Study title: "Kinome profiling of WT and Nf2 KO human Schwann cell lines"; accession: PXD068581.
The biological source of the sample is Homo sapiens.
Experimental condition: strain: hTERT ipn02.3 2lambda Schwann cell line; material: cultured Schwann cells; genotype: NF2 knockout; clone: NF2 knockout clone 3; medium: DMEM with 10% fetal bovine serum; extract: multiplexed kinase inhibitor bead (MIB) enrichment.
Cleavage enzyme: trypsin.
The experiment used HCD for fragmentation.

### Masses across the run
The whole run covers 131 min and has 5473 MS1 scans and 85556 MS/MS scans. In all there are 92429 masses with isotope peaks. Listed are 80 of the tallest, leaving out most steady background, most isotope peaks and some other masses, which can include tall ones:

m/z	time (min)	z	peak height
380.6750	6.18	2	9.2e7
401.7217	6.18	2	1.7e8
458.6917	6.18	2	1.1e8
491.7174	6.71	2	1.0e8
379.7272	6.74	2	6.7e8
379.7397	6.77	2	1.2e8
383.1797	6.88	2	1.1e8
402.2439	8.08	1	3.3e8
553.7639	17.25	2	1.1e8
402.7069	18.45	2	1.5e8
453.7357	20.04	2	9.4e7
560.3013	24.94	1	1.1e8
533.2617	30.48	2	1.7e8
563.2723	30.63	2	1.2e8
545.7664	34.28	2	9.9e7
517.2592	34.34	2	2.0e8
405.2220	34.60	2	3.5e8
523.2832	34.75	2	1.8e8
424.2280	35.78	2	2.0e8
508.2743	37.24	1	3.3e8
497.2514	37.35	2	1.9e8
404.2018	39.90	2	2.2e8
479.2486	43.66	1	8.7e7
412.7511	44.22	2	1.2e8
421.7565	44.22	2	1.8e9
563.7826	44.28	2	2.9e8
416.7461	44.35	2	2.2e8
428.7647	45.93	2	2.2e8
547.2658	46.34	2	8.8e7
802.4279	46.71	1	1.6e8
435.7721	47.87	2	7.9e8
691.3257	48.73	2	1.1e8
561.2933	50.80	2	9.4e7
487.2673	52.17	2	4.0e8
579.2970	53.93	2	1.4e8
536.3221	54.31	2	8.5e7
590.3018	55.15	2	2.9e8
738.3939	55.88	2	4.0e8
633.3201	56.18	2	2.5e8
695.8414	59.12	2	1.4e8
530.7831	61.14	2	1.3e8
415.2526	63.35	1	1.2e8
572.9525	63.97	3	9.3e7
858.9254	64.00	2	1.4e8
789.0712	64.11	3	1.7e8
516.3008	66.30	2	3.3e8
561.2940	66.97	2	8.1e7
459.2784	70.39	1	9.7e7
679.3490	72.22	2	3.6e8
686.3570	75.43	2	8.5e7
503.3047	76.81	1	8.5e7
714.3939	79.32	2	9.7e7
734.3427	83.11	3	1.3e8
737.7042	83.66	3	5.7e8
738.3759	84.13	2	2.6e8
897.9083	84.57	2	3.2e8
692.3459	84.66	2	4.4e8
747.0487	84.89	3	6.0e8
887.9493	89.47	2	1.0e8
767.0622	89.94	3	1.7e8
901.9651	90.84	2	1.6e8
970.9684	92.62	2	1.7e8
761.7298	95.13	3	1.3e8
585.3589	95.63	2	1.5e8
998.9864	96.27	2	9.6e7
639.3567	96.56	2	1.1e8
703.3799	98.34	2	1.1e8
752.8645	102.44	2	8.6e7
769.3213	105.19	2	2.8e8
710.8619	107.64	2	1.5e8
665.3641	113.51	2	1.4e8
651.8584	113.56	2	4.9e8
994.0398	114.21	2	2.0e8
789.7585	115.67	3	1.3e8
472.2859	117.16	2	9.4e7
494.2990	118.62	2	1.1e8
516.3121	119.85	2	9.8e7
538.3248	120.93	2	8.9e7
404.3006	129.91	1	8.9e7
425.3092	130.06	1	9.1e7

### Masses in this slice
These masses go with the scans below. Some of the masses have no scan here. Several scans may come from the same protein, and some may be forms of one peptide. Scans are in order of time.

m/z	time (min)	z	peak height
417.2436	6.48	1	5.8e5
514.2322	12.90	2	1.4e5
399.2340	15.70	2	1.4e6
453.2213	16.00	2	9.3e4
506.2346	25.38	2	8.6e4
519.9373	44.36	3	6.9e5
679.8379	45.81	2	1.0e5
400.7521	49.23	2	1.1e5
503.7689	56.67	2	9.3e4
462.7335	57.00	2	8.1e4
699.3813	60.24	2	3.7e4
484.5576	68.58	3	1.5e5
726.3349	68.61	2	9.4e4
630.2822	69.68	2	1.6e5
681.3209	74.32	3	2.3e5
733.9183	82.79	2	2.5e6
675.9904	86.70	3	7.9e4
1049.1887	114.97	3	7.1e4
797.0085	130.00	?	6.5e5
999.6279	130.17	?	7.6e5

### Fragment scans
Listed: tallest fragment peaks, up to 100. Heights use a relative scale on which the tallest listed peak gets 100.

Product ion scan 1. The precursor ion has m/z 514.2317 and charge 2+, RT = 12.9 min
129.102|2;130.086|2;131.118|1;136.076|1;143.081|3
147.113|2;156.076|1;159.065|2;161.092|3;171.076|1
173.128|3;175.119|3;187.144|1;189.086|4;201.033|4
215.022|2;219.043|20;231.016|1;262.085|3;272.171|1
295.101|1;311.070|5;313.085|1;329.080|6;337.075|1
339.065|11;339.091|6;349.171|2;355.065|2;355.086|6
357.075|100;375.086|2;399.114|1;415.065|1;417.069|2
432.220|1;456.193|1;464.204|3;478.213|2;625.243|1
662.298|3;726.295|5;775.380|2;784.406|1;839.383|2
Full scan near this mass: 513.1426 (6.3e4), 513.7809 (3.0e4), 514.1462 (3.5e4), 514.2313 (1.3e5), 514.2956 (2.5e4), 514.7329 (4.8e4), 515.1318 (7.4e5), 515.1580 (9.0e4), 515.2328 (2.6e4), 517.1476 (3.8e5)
Ranked matches:
* STLTM[Oxidation]ESDK, 0.90
Protein: Clathrin heavy chain 1 (CLTC, Q00610) (or a close relative)
Peak assignments: y6 = 726.295, b2 = 189.086, y6-CH4SO = 662.298, a2 = 161.092, y7-CH4SO = 775.380, y7 = 839.383, y1 = 147.113, y1-H2O = 129.102, y1-NH3 = 130.086, y4 = 478.213, y3 = 349.171, b2-H2O = 171.076, y5 = 625.243

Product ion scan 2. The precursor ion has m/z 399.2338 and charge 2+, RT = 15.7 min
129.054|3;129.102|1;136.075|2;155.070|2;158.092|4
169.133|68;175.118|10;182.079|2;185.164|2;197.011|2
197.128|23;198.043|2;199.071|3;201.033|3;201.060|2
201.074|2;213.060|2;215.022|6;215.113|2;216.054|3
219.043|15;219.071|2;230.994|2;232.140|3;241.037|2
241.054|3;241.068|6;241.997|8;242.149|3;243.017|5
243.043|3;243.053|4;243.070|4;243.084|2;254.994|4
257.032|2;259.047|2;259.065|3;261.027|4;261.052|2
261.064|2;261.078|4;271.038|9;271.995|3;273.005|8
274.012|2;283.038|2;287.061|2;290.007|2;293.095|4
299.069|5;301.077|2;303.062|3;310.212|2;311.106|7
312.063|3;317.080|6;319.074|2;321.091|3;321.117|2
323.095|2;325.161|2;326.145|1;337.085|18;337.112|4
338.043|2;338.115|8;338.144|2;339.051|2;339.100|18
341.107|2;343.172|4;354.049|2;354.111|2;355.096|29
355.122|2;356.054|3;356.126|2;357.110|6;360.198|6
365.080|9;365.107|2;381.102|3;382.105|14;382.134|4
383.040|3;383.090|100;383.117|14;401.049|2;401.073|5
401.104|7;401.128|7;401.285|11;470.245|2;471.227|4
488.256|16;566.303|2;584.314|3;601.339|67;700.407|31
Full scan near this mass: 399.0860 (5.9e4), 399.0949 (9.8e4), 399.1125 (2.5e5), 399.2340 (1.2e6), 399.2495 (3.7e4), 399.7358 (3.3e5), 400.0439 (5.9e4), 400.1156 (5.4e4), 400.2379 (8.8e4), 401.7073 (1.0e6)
Ranked matches:
* PVLQQGR, 0.99
Protein: Clathrin heavy chain 1 (CLTC, Q00610)
Peak assignments: a2 = 169.133, y5 = 601.339, y6 = 700.407, b2 = 197.128, y4 = 488.256, y1 = 175.118, y3 = 360.198, y1-NH3 = 158.092, y4-NH3 = 471.227, y3-NH3 = 343.172, y5-NH3 = 584.314, y2 = 232.140, y4-H2O = 470.245, y2-NH3 = 215.113, b3 = 310.212

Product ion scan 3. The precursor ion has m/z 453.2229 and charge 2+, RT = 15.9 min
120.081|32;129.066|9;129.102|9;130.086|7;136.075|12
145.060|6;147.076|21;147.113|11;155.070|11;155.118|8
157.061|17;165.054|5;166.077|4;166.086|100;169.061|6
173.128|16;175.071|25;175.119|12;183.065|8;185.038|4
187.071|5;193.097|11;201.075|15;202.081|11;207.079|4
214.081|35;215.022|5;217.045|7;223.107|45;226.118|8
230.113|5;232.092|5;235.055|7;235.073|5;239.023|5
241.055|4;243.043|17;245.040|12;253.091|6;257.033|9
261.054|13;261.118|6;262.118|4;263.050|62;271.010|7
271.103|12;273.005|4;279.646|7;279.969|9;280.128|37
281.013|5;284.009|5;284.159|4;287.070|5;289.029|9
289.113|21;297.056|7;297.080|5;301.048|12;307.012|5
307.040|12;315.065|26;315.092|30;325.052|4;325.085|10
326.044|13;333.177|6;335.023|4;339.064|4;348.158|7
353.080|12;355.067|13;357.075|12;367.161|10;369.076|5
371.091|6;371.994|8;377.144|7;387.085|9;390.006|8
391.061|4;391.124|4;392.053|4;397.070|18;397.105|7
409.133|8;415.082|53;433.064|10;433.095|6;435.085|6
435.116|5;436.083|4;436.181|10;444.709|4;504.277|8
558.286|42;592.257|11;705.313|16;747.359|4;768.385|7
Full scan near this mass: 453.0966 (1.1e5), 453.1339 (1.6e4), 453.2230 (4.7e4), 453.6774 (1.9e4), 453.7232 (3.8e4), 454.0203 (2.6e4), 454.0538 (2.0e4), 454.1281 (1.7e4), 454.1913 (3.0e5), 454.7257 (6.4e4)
Ranked matches: no peptide assigned

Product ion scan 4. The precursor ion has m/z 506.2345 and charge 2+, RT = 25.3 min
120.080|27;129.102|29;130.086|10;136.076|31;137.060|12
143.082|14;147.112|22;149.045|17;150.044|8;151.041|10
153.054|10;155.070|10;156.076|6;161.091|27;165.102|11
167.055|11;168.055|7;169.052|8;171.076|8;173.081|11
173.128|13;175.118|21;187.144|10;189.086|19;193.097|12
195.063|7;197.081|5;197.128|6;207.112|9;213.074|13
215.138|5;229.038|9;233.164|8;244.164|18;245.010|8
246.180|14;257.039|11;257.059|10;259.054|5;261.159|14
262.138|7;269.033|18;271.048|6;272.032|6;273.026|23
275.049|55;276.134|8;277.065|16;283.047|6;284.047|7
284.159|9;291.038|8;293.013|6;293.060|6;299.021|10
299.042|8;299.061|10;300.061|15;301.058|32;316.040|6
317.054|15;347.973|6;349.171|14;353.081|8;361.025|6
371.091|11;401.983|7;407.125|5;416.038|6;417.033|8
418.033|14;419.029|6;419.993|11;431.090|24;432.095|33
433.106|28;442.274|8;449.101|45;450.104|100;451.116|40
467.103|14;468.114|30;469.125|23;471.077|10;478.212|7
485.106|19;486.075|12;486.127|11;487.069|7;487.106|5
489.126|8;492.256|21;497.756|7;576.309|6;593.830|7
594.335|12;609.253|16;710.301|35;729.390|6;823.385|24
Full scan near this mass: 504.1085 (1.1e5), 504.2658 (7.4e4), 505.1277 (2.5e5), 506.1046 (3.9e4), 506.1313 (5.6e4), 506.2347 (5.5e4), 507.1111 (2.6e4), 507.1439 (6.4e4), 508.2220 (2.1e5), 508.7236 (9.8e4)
Relative to scan 1, this peptide measures about 15.99 Da lighter. The peaks in common include that scan's b2, y1, y3 and y4. Moved by the same mass: that scan's y5 to 609.253, y6 to 710.301, y7 to 823.385.
Ranked matches:
* STLTMESDK, 0.90
Protein: Clathrin heavy chain 1 (CLTC, Q00610) (or a close relative)
Peak assignments: y6 = 710.301, y1-H2O = 129.102, a2 = 161.091, y7 = 823.385, y1 = 147.112, b2 = 189.086, y5 = 609.253, y3 = 349.171, y1-NH3 = 130.086, b3-H2O = 284.159, b2-H2O = 171.076, y2 = 262.138, y4 = 478.212

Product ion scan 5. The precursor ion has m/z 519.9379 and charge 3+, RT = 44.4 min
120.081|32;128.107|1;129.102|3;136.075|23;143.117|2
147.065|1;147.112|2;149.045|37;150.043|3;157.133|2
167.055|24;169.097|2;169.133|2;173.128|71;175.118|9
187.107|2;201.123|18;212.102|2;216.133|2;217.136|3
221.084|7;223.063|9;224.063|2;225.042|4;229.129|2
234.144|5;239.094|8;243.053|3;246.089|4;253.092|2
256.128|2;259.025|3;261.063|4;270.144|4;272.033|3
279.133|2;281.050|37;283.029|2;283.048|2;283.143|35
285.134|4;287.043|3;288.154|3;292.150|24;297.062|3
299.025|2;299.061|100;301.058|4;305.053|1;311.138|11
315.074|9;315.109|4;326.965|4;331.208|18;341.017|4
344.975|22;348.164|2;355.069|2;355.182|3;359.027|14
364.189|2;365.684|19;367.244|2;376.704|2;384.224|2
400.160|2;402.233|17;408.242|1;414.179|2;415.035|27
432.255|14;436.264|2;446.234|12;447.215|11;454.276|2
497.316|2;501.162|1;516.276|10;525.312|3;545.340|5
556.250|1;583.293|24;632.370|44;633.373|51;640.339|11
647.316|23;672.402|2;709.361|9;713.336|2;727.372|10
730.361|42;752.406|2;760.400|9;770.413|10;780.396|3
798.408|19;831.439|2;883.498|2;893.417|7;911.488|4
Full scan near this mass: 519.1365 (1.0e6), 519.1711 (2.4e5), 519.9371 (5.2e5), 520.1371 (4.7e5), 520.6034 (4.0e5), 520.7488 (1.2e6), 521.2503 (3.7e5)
Ranked matches:
* RPISADSAIMNPASK, 0.99
Protein: Clathrin heavy chain 1 (CLTC, Q00610)
Peak assignments: y6 = 647.316, b8 = 798.408, y4 = 402.233, b6 = 640.339, b7 = 727.372, y5 = 516.276, a8 = 770.413, b7-H2O = 709.361, y7 = 760.400, b3-H2O++ = 175.118, y2 = 234.144, b9 = 911.488, b5 = 525.312, y3-NH3 = 288.154, b8-H2O = 780.396, y1-H2O = 129.102, b7-H2O++ = 355.182, b3 = 367.244, y1 = 147.112, a9 = 883.498, b4 = 454.276, y4-H2O = 384.224, a5 = 497.316, b4-H2O = 436.264, y8 = 831.439, b7++ = 364.189, y2-H2O = 216.133
Further peaks fit a co-eluting peptide: FYFHDGVR (2+), giving b2 = 311.138, y3 = 331.208, y4 = 446.234, y5 = 583.293, y6 = 730.361, y7 = 893.417

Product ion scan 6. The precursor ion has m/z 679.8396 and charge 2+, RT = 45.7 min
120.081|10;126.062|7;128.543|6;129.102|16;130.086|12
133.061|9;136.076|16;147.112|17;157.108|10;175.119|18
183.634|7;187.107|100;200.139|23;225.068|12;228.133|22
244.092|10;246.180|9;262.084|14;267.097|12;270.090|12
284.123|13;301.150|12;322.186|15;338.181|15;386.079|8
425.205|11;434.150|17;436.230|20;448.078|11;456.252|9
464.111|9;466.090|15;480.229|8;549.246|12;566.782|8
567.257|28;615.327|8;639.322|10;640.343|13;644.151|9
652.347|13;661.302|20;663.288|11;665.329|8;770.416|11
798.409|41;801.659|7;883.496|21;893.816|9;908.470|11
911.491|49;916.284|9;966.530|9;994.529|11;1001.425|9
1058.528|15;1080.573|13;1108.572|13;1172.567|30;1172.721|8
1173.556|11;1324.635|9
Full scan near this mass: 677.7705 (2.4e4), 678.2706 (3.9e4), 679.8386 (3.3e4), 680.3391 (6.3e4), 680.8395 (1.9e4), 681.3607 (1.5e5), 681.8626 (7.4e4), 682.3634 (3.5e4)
Relative to scan 5, the neutral mass is about 199.13 Da lighter. Recurring here: that scan's b6, b8 and b9.
Ranked matches:
* RPISADSAIM[Oxidation]NPA, 0.80
Protein: Clathrin heavy chain 1 (CLTC, Q00610), if the peptide is right
Peak assignments: y2 = 187.107, b9 = 911.491, b8 = 798.409, b11 = 1172.567, a9 = 883.496, b10 = 1058.528, y3-NH3 = 284.123, b6 = 640.343, b11-CH4SO = 1108.572, y3 = 301.150, b10-CH4SO = 994.529, a8 = 770.416, b9++ = 456.252

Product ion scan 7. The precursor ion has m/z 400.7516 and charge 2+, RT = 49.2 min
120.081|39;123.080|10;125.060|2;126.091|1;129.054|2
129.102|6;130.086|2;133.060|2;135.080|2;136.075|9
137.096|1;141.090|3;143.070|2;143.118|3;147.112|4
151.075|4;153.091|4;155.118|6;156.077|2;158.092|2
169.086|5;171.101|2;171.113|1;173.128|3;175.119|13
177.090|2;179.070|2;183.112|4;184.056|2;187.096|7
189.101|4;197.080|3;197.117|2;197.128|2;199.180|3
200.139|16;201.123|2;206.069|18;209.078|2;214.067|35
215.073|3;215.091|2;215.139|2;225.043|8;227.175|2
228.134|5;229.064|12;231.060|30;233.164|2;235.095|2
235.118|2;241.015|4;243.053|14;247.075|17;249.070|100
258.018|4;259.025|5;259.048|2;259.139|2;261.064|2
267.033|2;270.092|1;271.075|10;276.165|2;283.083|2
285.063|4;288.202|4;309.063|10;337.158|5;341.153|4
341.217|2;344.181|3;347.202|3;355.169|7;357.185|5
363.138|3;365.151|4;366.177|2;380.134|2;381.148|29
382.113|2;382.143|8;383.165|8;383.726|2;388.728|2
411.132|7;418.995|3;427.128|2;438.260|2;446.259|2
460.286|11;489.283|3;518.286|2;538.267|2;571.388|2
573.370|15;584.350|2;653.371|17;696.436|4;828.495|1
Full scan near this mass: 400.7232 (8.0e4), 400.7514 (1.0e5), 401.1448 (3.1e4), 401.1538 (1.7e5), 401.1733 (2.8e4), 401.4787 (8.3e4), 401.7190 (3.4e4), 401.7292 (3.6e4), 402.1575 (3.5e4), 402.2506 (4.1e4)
Ranked matches:
* NLLLATR, 0.90
Protein: Activated CDC42 kinase 1 (TNK2, Q07912)
Peak assignments: a2 = 200.139, y5 = 573.370, y1 = 175.119, y4 = 460.286, b2 = 228.134, y3 = 347.202, y1-NH3 = 158.092, y2-NH3 = 259.139, b3 = 341.217, y2 = 276.165

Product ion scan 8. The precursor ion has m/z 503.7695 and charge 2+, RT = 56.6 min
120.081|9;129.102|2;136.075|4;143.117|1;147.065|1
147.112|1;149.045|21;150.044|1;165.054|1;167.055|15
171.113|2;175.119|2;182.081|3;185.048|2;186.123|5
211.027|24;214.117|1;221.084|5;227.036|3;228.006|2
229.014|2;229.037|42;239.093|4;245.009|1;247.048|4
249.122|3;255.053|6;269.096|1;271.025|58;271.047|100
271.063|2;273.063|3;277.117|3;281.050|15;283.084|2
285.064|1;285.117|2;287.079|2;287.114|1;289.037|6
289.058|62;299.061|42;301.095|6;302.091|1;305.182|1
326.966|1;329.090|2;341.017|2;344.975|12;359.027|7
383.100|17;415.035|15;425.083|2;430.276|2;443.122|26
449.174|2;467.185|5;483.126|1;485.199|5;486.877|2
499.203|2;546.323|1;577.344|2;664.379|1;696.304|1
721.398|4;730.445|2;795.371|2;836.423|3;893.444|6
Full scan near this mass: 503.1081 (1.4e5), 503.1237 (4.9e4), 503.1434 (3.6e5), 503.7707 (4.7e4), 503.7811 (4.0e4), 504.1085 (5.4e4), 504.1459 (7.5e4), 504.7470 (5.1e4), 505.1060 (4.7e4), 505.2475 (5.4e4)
Ranked matches:
* LGDGSFGVVR, 0.90
Protein: Activated CDC42 kinase 1 (TNK2, Q07912)
Peak assignments: F immonium = 120.081, y9 = 893.444, y7 = 721.398, y8 = 836.423, b2 = 171.113, y1 = 175.119, y5 = 577.344, y4 = 430.276, y6 = 664.379, a2 = 143.117

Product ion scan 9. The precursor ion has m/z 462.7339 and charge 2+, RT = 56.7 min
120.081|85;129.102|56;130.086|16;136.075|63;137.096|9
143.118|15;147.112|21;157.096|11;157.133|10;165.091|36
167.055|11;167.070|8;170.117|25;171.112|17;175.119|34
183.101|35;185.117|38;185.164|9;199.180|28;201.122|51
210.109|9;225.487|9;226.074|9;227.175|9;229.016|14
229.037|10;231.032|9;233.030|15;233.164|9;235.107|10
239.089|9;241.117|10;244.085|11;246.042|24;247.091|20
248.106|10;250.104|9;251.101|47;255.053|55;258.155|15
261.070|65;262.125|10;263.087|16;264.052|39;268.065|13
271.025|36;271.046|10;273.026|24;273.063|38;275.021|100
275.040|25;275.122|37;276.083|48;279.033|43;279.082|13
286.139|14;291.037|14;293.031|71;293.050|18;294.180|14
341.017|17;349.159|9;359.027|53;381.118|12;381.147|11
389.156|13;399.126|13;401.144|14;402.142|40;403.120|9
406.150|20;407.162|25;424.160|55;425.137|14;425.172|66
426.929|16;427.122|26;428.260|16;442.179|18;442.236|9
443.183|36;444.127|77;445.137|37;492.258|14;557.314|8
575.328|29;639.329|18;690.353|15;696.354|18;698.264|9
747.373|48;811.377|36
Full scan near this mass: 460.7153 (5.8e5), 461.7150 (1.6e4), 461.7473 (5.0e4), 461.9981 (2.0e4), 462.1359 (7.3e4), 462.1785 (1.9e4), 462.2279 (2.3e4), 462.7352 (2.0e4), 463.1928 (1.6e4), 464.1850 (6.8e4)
Ranked matches:
* IGDFGLM[Oxidation]R, 0.90
Protein: Activated CDC42 kinase 1 (TNK2, Q07912)
Peak assignments: F immonium = 120.081, y7-CH4SO = 747.373, y7 = 811.377, y1 = 175.119, y5-CH4SO = 575.328, y5 = 639.329, b2 = 171.112, y4-CH4SO = 428.260, y6-CH4SO = 690.353, y2-CH4SO = 258.155, a2 = 143.118, b3 = 286.139, y4 = 492.258

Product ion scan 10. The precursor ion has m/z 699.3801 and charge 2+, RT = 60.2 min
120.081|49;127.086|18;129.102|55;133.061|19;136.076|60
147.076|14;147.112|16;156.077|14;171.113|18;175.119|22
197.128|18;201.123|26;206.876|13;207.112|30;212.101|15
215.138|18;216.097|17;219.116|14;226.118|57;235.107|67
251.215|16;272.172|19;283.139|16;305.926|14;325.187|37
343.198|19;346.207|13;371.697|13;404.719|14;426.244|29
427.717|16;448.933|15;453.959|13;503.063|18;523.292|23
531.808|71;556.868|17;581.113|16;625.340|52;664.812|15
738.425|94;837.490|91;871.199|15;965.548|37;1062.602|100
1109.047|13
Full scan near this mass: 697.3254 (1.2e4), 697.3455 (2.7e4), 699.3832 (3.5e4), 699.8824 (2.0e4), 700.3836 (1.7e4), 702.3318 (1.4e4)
Ranked matches:
* YATPQVIQAPGPR, 0.99
Protein: Activated CDC42 kinase 1 (TNK2, Q07912)
Peak assignments: y10 = 1062.602, y7 = 738.425, y8 = 837.490, y10++ = 531.808, b2 = 235.107, Y immonium = 136.076, internal PQ = 226.118, y6 = 625.340, internal PQV = 325.187, y9 = 965.548, a2 = 207.112, y4 = 426.244, y10-NH3++ = 523.292, y1 = 175.119, y2 = 272.172

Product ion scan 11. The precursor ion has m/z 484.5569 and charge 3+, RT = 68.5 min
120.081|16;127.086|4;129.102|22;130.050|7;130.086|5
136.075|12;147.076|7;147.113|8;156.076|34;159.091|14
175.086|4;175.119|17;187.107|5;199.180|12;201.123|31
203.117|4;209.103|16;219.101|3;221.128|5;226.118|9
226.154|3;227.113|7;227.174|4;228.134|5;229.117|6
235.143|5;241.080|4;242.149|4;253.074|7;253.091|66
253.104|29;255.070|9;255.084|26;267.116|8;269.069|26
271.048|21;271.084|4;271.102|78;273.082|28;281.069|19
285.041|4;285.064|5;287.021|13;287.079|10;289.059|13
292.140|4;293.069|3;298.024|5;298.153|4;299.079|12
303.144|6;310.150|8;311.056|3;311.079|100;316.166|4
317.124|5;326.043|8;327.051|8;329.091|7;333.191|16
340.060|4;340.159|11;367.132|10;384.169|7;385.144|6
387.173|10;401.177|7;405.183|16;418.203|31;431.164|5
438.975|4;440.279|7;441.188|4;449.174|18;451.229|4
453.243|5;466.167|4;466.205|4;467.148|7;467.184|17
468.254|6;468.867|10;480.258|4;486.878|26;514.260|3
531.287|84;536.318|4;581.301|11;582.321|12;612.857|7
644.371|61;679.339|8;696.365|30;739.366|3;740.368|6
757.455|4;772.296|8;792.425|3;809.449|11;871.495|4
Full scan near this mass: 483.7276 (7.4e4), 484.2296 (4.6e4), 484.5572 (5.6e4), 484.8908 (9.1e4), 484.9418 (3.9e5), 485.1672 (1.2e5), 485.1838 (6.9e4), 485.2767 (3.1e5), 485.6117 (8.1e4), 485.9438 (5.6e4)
Ranked matches:
* AHTMTDDVTFWK, 0.90
Protein: Clathrin heavy chain 1 (CLTC, Q00610)
Peak assignments: y1-H2O = 129.102, b2 = 209.103, y2 = 333.191, F immonium = 120.081, W immonium = 159.091, y4 = 581.301, b3 = 310.150, b7 = 772.296, y1 = 147.113, y1-NH3 = 130.086, b3-H2O = 292.140, b4 = 441.188, y3 = 480.258, y2-NH3 = 316.166
Further peaks fit a co-eluting peptide: DLKPQNLLINER (3+), giving y1 = 175.119, b2 = 229.117, y3 = 418.203, y4 = 531.287, b5 = 582.321, y5 = 644.371, b6 = 696.365, y6 = 757.455, b7 = 809.449, y7 = 871.495

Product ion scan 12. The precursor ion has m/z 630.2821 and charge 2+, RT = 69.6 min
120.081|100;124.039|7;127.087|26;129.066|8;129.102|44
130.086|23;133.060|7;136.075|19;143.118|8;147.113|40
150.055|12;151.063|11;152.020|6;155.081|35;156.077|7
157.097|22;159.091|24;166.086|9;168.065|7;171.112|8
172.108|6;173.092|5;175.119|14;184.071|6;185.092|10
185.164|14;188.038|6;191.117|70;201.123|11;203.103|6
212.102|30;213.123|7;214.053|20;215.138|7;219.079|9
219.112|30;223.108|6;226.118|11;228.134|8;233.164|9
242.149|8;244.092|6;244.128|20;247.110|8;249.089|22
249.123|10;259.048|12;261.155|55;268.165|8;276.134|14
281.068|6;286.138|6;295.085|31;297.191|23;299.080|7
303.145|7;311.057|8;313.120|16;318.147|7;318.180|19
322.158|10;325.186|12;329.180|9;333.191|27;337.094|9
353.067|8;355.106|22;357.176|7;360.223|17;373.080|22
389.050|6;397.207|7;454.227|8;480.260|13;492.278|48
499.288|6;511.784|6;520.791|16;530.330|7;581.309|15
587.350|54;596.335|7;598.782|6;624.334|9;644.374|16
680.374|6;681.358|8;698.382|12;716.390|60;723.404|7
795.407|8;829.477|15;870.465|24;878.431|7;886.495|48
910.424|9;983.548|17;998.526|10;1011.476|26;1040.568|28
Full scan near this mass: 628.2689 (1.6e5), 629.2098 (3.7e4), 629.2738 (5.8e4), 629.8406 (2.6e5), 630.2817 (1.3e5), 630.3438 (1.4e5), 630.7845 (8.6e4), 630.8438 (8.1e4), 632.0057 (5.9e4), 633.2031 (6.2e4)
Compared with scan 11, this peptide measures about 192.10 Da lighter. Shared peaks include scan 11's y1, y2, y3 and y4. Shifted by that mass: scan 11's b4 to 249.089 (b2 here).
Ranked matches:
* TM[Oxidation]TDDVTFWK, 0.99
Protein: Clathrin heavy chain 1 (CLTC, Q00610)
Peak assignments: F immonium = 120.081, y1-H2O = 129.102, y1 = 147.113, y2 = 333.191, y8 = 1011.476, W immonium = 159.091, y1-NH3 = 130.086, b2 = 249.089, y4 = 581.309, y3 = 480.260, b2-CH4SO = 185.092, y7 = 910.424, y6 = 795.407, b3-CH4SO = 286.138, y5 = 680.374

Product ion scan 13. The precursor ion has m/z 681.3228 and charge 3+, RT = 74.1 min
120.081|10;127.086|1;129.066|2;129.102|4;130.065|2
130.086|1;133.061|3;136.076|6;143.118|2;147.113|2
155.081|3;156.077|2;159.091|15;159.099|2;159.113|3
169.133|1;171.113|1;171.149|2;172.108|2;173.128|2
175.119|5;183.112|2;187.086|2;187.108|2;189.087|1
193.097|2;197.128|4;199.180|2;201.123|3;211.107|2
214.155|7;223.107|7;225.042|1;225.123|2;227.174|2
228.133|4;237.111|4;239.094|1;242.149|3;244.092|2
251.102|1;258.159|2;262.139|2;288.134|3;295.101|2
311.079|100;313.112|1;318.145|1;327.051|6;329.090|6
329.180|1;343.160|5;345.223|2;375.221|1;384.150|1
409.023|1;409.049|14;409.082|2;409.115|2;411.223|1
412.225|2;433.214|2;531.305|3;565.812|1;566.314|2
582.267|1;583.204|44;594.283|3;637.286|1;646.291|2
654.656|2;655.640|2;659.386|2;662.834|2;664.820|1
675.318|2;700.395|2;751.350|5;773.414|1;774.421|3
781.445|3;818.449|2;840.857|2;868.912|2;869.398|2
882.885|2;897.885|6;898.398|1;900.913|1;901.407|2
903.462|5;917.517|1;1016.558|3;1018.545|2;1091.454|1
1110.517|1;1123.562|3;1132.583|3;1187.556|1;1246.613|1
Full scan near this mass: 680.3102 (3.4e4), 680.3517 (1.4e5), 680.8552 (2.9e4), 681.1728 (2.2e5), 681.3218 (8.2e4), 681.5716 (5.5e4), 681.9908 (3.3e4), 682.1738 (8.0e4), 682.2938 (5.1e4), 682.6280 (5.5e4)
Ranked matches:
* QIGPC[Carbamidomethyl]EGISM[Oxidation]GDHLWVAR, 0.60
Protein: Glutamine synthetase (GLUL, P15104), if the peptide is right
Peak assignments: W immonium = 159.091, a2 = 214.155, y1 = 175.119, y6 = 781.445, b2 = 242.149, y4 = 531.305, y10-CH4SO = 1123.562, y10++ = 594.283, y16++ isotope = 901.407, prec-H2O+++ = 675.318, y3 = 345.223, b2-NH3 = 225.123, b15-NH3++ = 840.857, y16-CH4SO++ = 868.912, y16++ = 900.913, y10 = 1187.556

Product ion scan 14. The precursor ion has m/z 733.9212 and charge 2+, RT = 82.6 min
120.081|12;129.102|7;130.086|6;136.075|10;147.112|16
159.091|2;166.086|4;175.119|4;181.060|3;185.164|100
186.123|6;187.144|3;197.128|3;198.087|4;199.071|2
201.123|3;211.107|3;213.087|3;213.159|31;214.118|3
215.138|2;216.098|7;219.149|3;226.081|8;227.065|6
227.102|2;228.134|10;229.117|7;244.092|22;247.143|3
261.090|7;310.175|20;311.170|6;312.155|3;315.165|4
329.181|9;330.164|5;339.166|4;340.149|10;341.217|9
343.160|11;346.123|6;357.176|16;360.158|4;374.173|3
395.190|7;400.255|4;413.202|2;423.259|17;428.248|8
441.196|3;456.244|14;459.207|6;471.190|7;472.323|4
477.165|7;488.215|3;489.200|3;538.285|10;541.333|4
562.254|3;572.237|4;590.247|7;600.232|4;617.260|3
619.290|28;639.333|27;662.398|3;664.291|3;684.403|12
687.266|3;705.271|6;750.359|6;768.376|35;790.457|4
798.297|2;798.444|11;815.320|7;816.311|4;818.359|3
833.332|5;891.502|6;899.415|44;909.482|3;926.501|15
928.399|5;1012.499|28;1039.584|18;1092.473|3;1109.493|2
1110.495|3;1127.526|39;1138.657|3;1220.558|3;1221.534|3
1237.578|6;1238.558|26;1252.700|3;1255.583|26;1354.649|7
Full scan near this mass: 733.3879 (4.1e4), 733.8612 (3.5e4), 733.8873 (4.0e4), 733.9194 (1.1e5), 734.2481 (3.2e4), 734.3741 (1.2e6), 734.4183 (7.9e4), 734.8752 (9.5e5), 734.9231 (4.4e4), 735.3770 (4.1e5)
Ranked matches:
* ITNVLQNPDLALR, 0.90
Protein: Clathrin heavy chain 1 (CLTC, Q00610)
Peak assignments: y9 = 1039.584, y8 = 926.501, y6 = 684.403, y7 = 798.444, b3 = 329.181, b4 = 428.248, b3-H2O = 311.170, y4 = 472.323, b5 = 541.333, y1 = 175.119, a4 = 400.255, y10 = 1138.657, y11 = 1252.700, a2 = 187.144, b2-H2O = 197.128, y8-NH3 = 909.482, b3-NH3 = 312.155, b2 = 215.138

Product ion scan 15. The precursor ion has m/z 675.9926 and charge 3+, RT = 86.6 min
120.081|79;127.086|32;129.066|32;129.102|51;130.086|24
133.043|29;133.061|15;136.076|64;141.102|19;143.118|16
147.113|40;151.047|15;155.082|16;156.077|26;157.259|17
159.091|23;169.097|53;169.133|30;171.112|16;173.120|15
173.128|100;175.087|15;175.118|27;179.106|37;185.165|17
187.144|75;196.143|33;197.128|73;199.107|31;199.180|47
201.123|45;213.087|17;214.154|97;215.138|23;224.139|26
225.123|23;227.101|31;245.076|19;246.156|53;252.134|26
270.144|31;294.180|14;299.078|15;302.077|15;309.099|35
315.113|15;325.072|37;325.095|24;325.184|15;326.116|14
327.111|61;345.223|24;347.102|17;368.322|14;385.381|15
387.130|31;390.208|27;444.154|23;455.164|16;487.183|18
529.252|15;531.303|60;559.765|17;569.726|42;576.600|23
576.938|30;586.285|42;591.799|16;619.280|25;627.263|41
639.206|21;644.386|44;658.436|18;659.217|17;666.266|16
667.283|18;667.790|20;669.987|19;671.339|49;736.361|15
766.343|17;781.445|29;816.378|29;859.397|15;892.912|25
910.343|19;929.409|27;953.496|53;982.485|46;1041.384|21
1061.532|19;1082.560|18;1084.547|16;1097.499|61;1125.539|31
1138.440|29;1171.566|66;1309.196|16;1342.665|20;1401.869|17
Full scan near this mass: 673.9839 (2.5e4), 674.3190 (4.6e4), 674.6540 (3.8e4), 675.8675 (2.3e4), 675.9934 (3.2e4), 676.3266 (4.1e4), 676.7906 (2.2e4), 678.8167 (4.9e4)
Ranked matches:
* QIGPC[Carbamidomethyl]EGISMGDHLWVAR, 0.99
Protein: Glutamine synthetase (GLUL, P15104)
Peak assignments: a2 = 214.154, y10 = 1171.566, y4 = 531.303, y8 = 953.496, y2 = 246.156, y12++ = 671.339, y5 = 644.386, y10++ = 586.285, internal PC[Carbamidomethyl]E = 387.130, y15+++ isotope = 576.938, C(cam) immonium = 133.043, y6 = 781.445, y1 = 175.118, b2-H2O = 224.139, y16++ = 892.912, y3 = 345.223, y15+++ = 576.600, internal GPC[Carbamidomethyl]E = 444.154, b2-NH3 = 225.123, W immonium = 159.091, prec-H2O+++ = 669.987, b6-H2O = 667.283, internal C[Carbamidomethyl]EG = 347.102, internal GPC[Carbamidomethyl] = 315.113

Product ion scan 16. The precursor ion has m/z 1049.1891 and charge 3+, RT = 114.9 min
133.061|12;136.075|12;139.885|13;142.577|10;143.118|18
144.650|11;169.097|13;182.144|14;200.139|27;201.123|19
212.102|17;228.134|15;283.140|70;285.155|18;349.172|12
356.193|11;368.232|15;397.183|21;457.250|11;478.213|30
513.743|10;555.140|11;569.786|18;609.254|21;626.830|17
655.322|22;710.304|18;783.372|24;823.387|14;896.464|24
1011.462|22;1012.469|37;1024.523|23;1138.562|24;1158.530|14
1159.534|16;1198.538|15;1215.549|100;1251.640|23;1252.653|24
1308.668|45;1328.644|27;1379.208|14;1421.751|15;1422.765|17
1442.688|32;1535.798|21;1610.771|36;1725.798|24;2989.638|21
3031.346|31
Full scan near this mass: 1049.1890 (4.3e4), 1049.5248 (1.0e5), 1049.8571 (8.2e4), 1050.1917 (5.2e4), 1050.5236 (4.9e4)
Relative to scan 4, this peptide measures about 2134.09 Da heavier. Recurring here: that scan's y3, y4, y5, y6 and y7.
Ranked matches:
* FQEHLQLQNLGINPANIGFSTLTMESDK, 0.99
Protein: Clathrin heavy chain 1 (CLTC, Q00610)
Peak assignments: y11 = 1215.549, internal NPA = 283.140, b11 = 1308.668, y15 = 1610.771, y13 = 1442.688, y4 = 478.213, y12 = 1328.644, internal NL-CO = 200.139, b7 = 896.464, b10 isotope = 1252.653, b6 = 783.372, b9 = 1138.562, b8 = 1024.523, b10 = 1251.640, b5 = 655.322, y9 = 1011.462, b13 = 1535.798, y5 = 609.254, internal NPAN = 397.183, internal NLG = 285.155, b9++ = 569.786, y6 = 710.304, b12 isotope = 1422.765, internal NP = 212.102, y10 isotope = 1159.534, internal NL = 228.134, b12 = 1421.751, y11-NH3 = 1198.538, y10 = 1158.530, y7 = 823.387, internal PA = 169.097, y3 = 349.172, internal LQN = 356.193

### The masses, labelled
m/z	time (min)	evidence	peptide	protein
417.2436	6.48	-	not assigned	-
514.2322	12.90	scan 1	STLTM[Oxidation]ESDK	CLTC (or a close relative)
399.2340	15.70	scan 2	PVLQQGR	CLTC
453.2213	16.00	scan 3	not assigned	-
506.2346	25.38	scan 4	STLTMESDK	CLTC (or a close relative)
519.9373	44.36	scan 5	RPISADSAIMNPASK	CLTC
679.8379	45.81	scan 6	RPISADSAIM[Oxidation]NPA (uncertain)	CLTC, if the peptide is right
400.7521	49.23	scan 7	NLLLATR	TNK2
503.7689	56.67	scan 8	LGDGSFGVVR	TNK2
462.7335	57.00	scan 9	IGDFGLM[Oxidation]R	TNK2
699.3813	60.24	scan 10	YATPQVIQAPGPR	TNK2
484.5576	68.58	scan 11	AHTMTDDVTFWK	CLTC
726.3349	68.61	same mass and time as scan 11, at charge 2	AHTMTDDVTFWK	CLTC
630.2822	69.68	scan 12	TM[Oxidation]TDDVTFWK	CLTC
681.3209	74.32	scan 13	QIGPC[Carbamidomethyl]EGISM[Oxidation]GDHLWVAR (uncertain)	GLUL, if the peptide is right
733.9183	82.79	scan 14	ITNVLQNPDLALR	CLTC
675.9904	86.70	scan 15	QIGPC[Carbamidomethyl]EGISMGDHLWVAR	GLUL
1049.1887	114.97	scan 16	FQEHLQLQNLGINPANIGFSTLTMESDK	CLTC
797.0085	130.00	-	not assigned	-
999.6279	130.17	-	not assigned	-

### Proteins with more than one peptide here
- Scans 1, 2, 4, 5, 11, 12, 14 and 16: 7 peptides of Clathrin heavy chain 1 (CLTC, Q00610). These scans cover residues 9-36, 64-78, 101-112, 338-350 and 438-444 of its 1675 residues. 1 of the peptides could also come from a close relative. Scan 6 may belong here too.
- Scans 7, 8, 9 and 10: 4 peptides of Activated CDC42 kinase 1 (TNK2, Q07912). These scans cover residues 132-141, 257-263, 268-275 and 827-839 of its 1038 residues.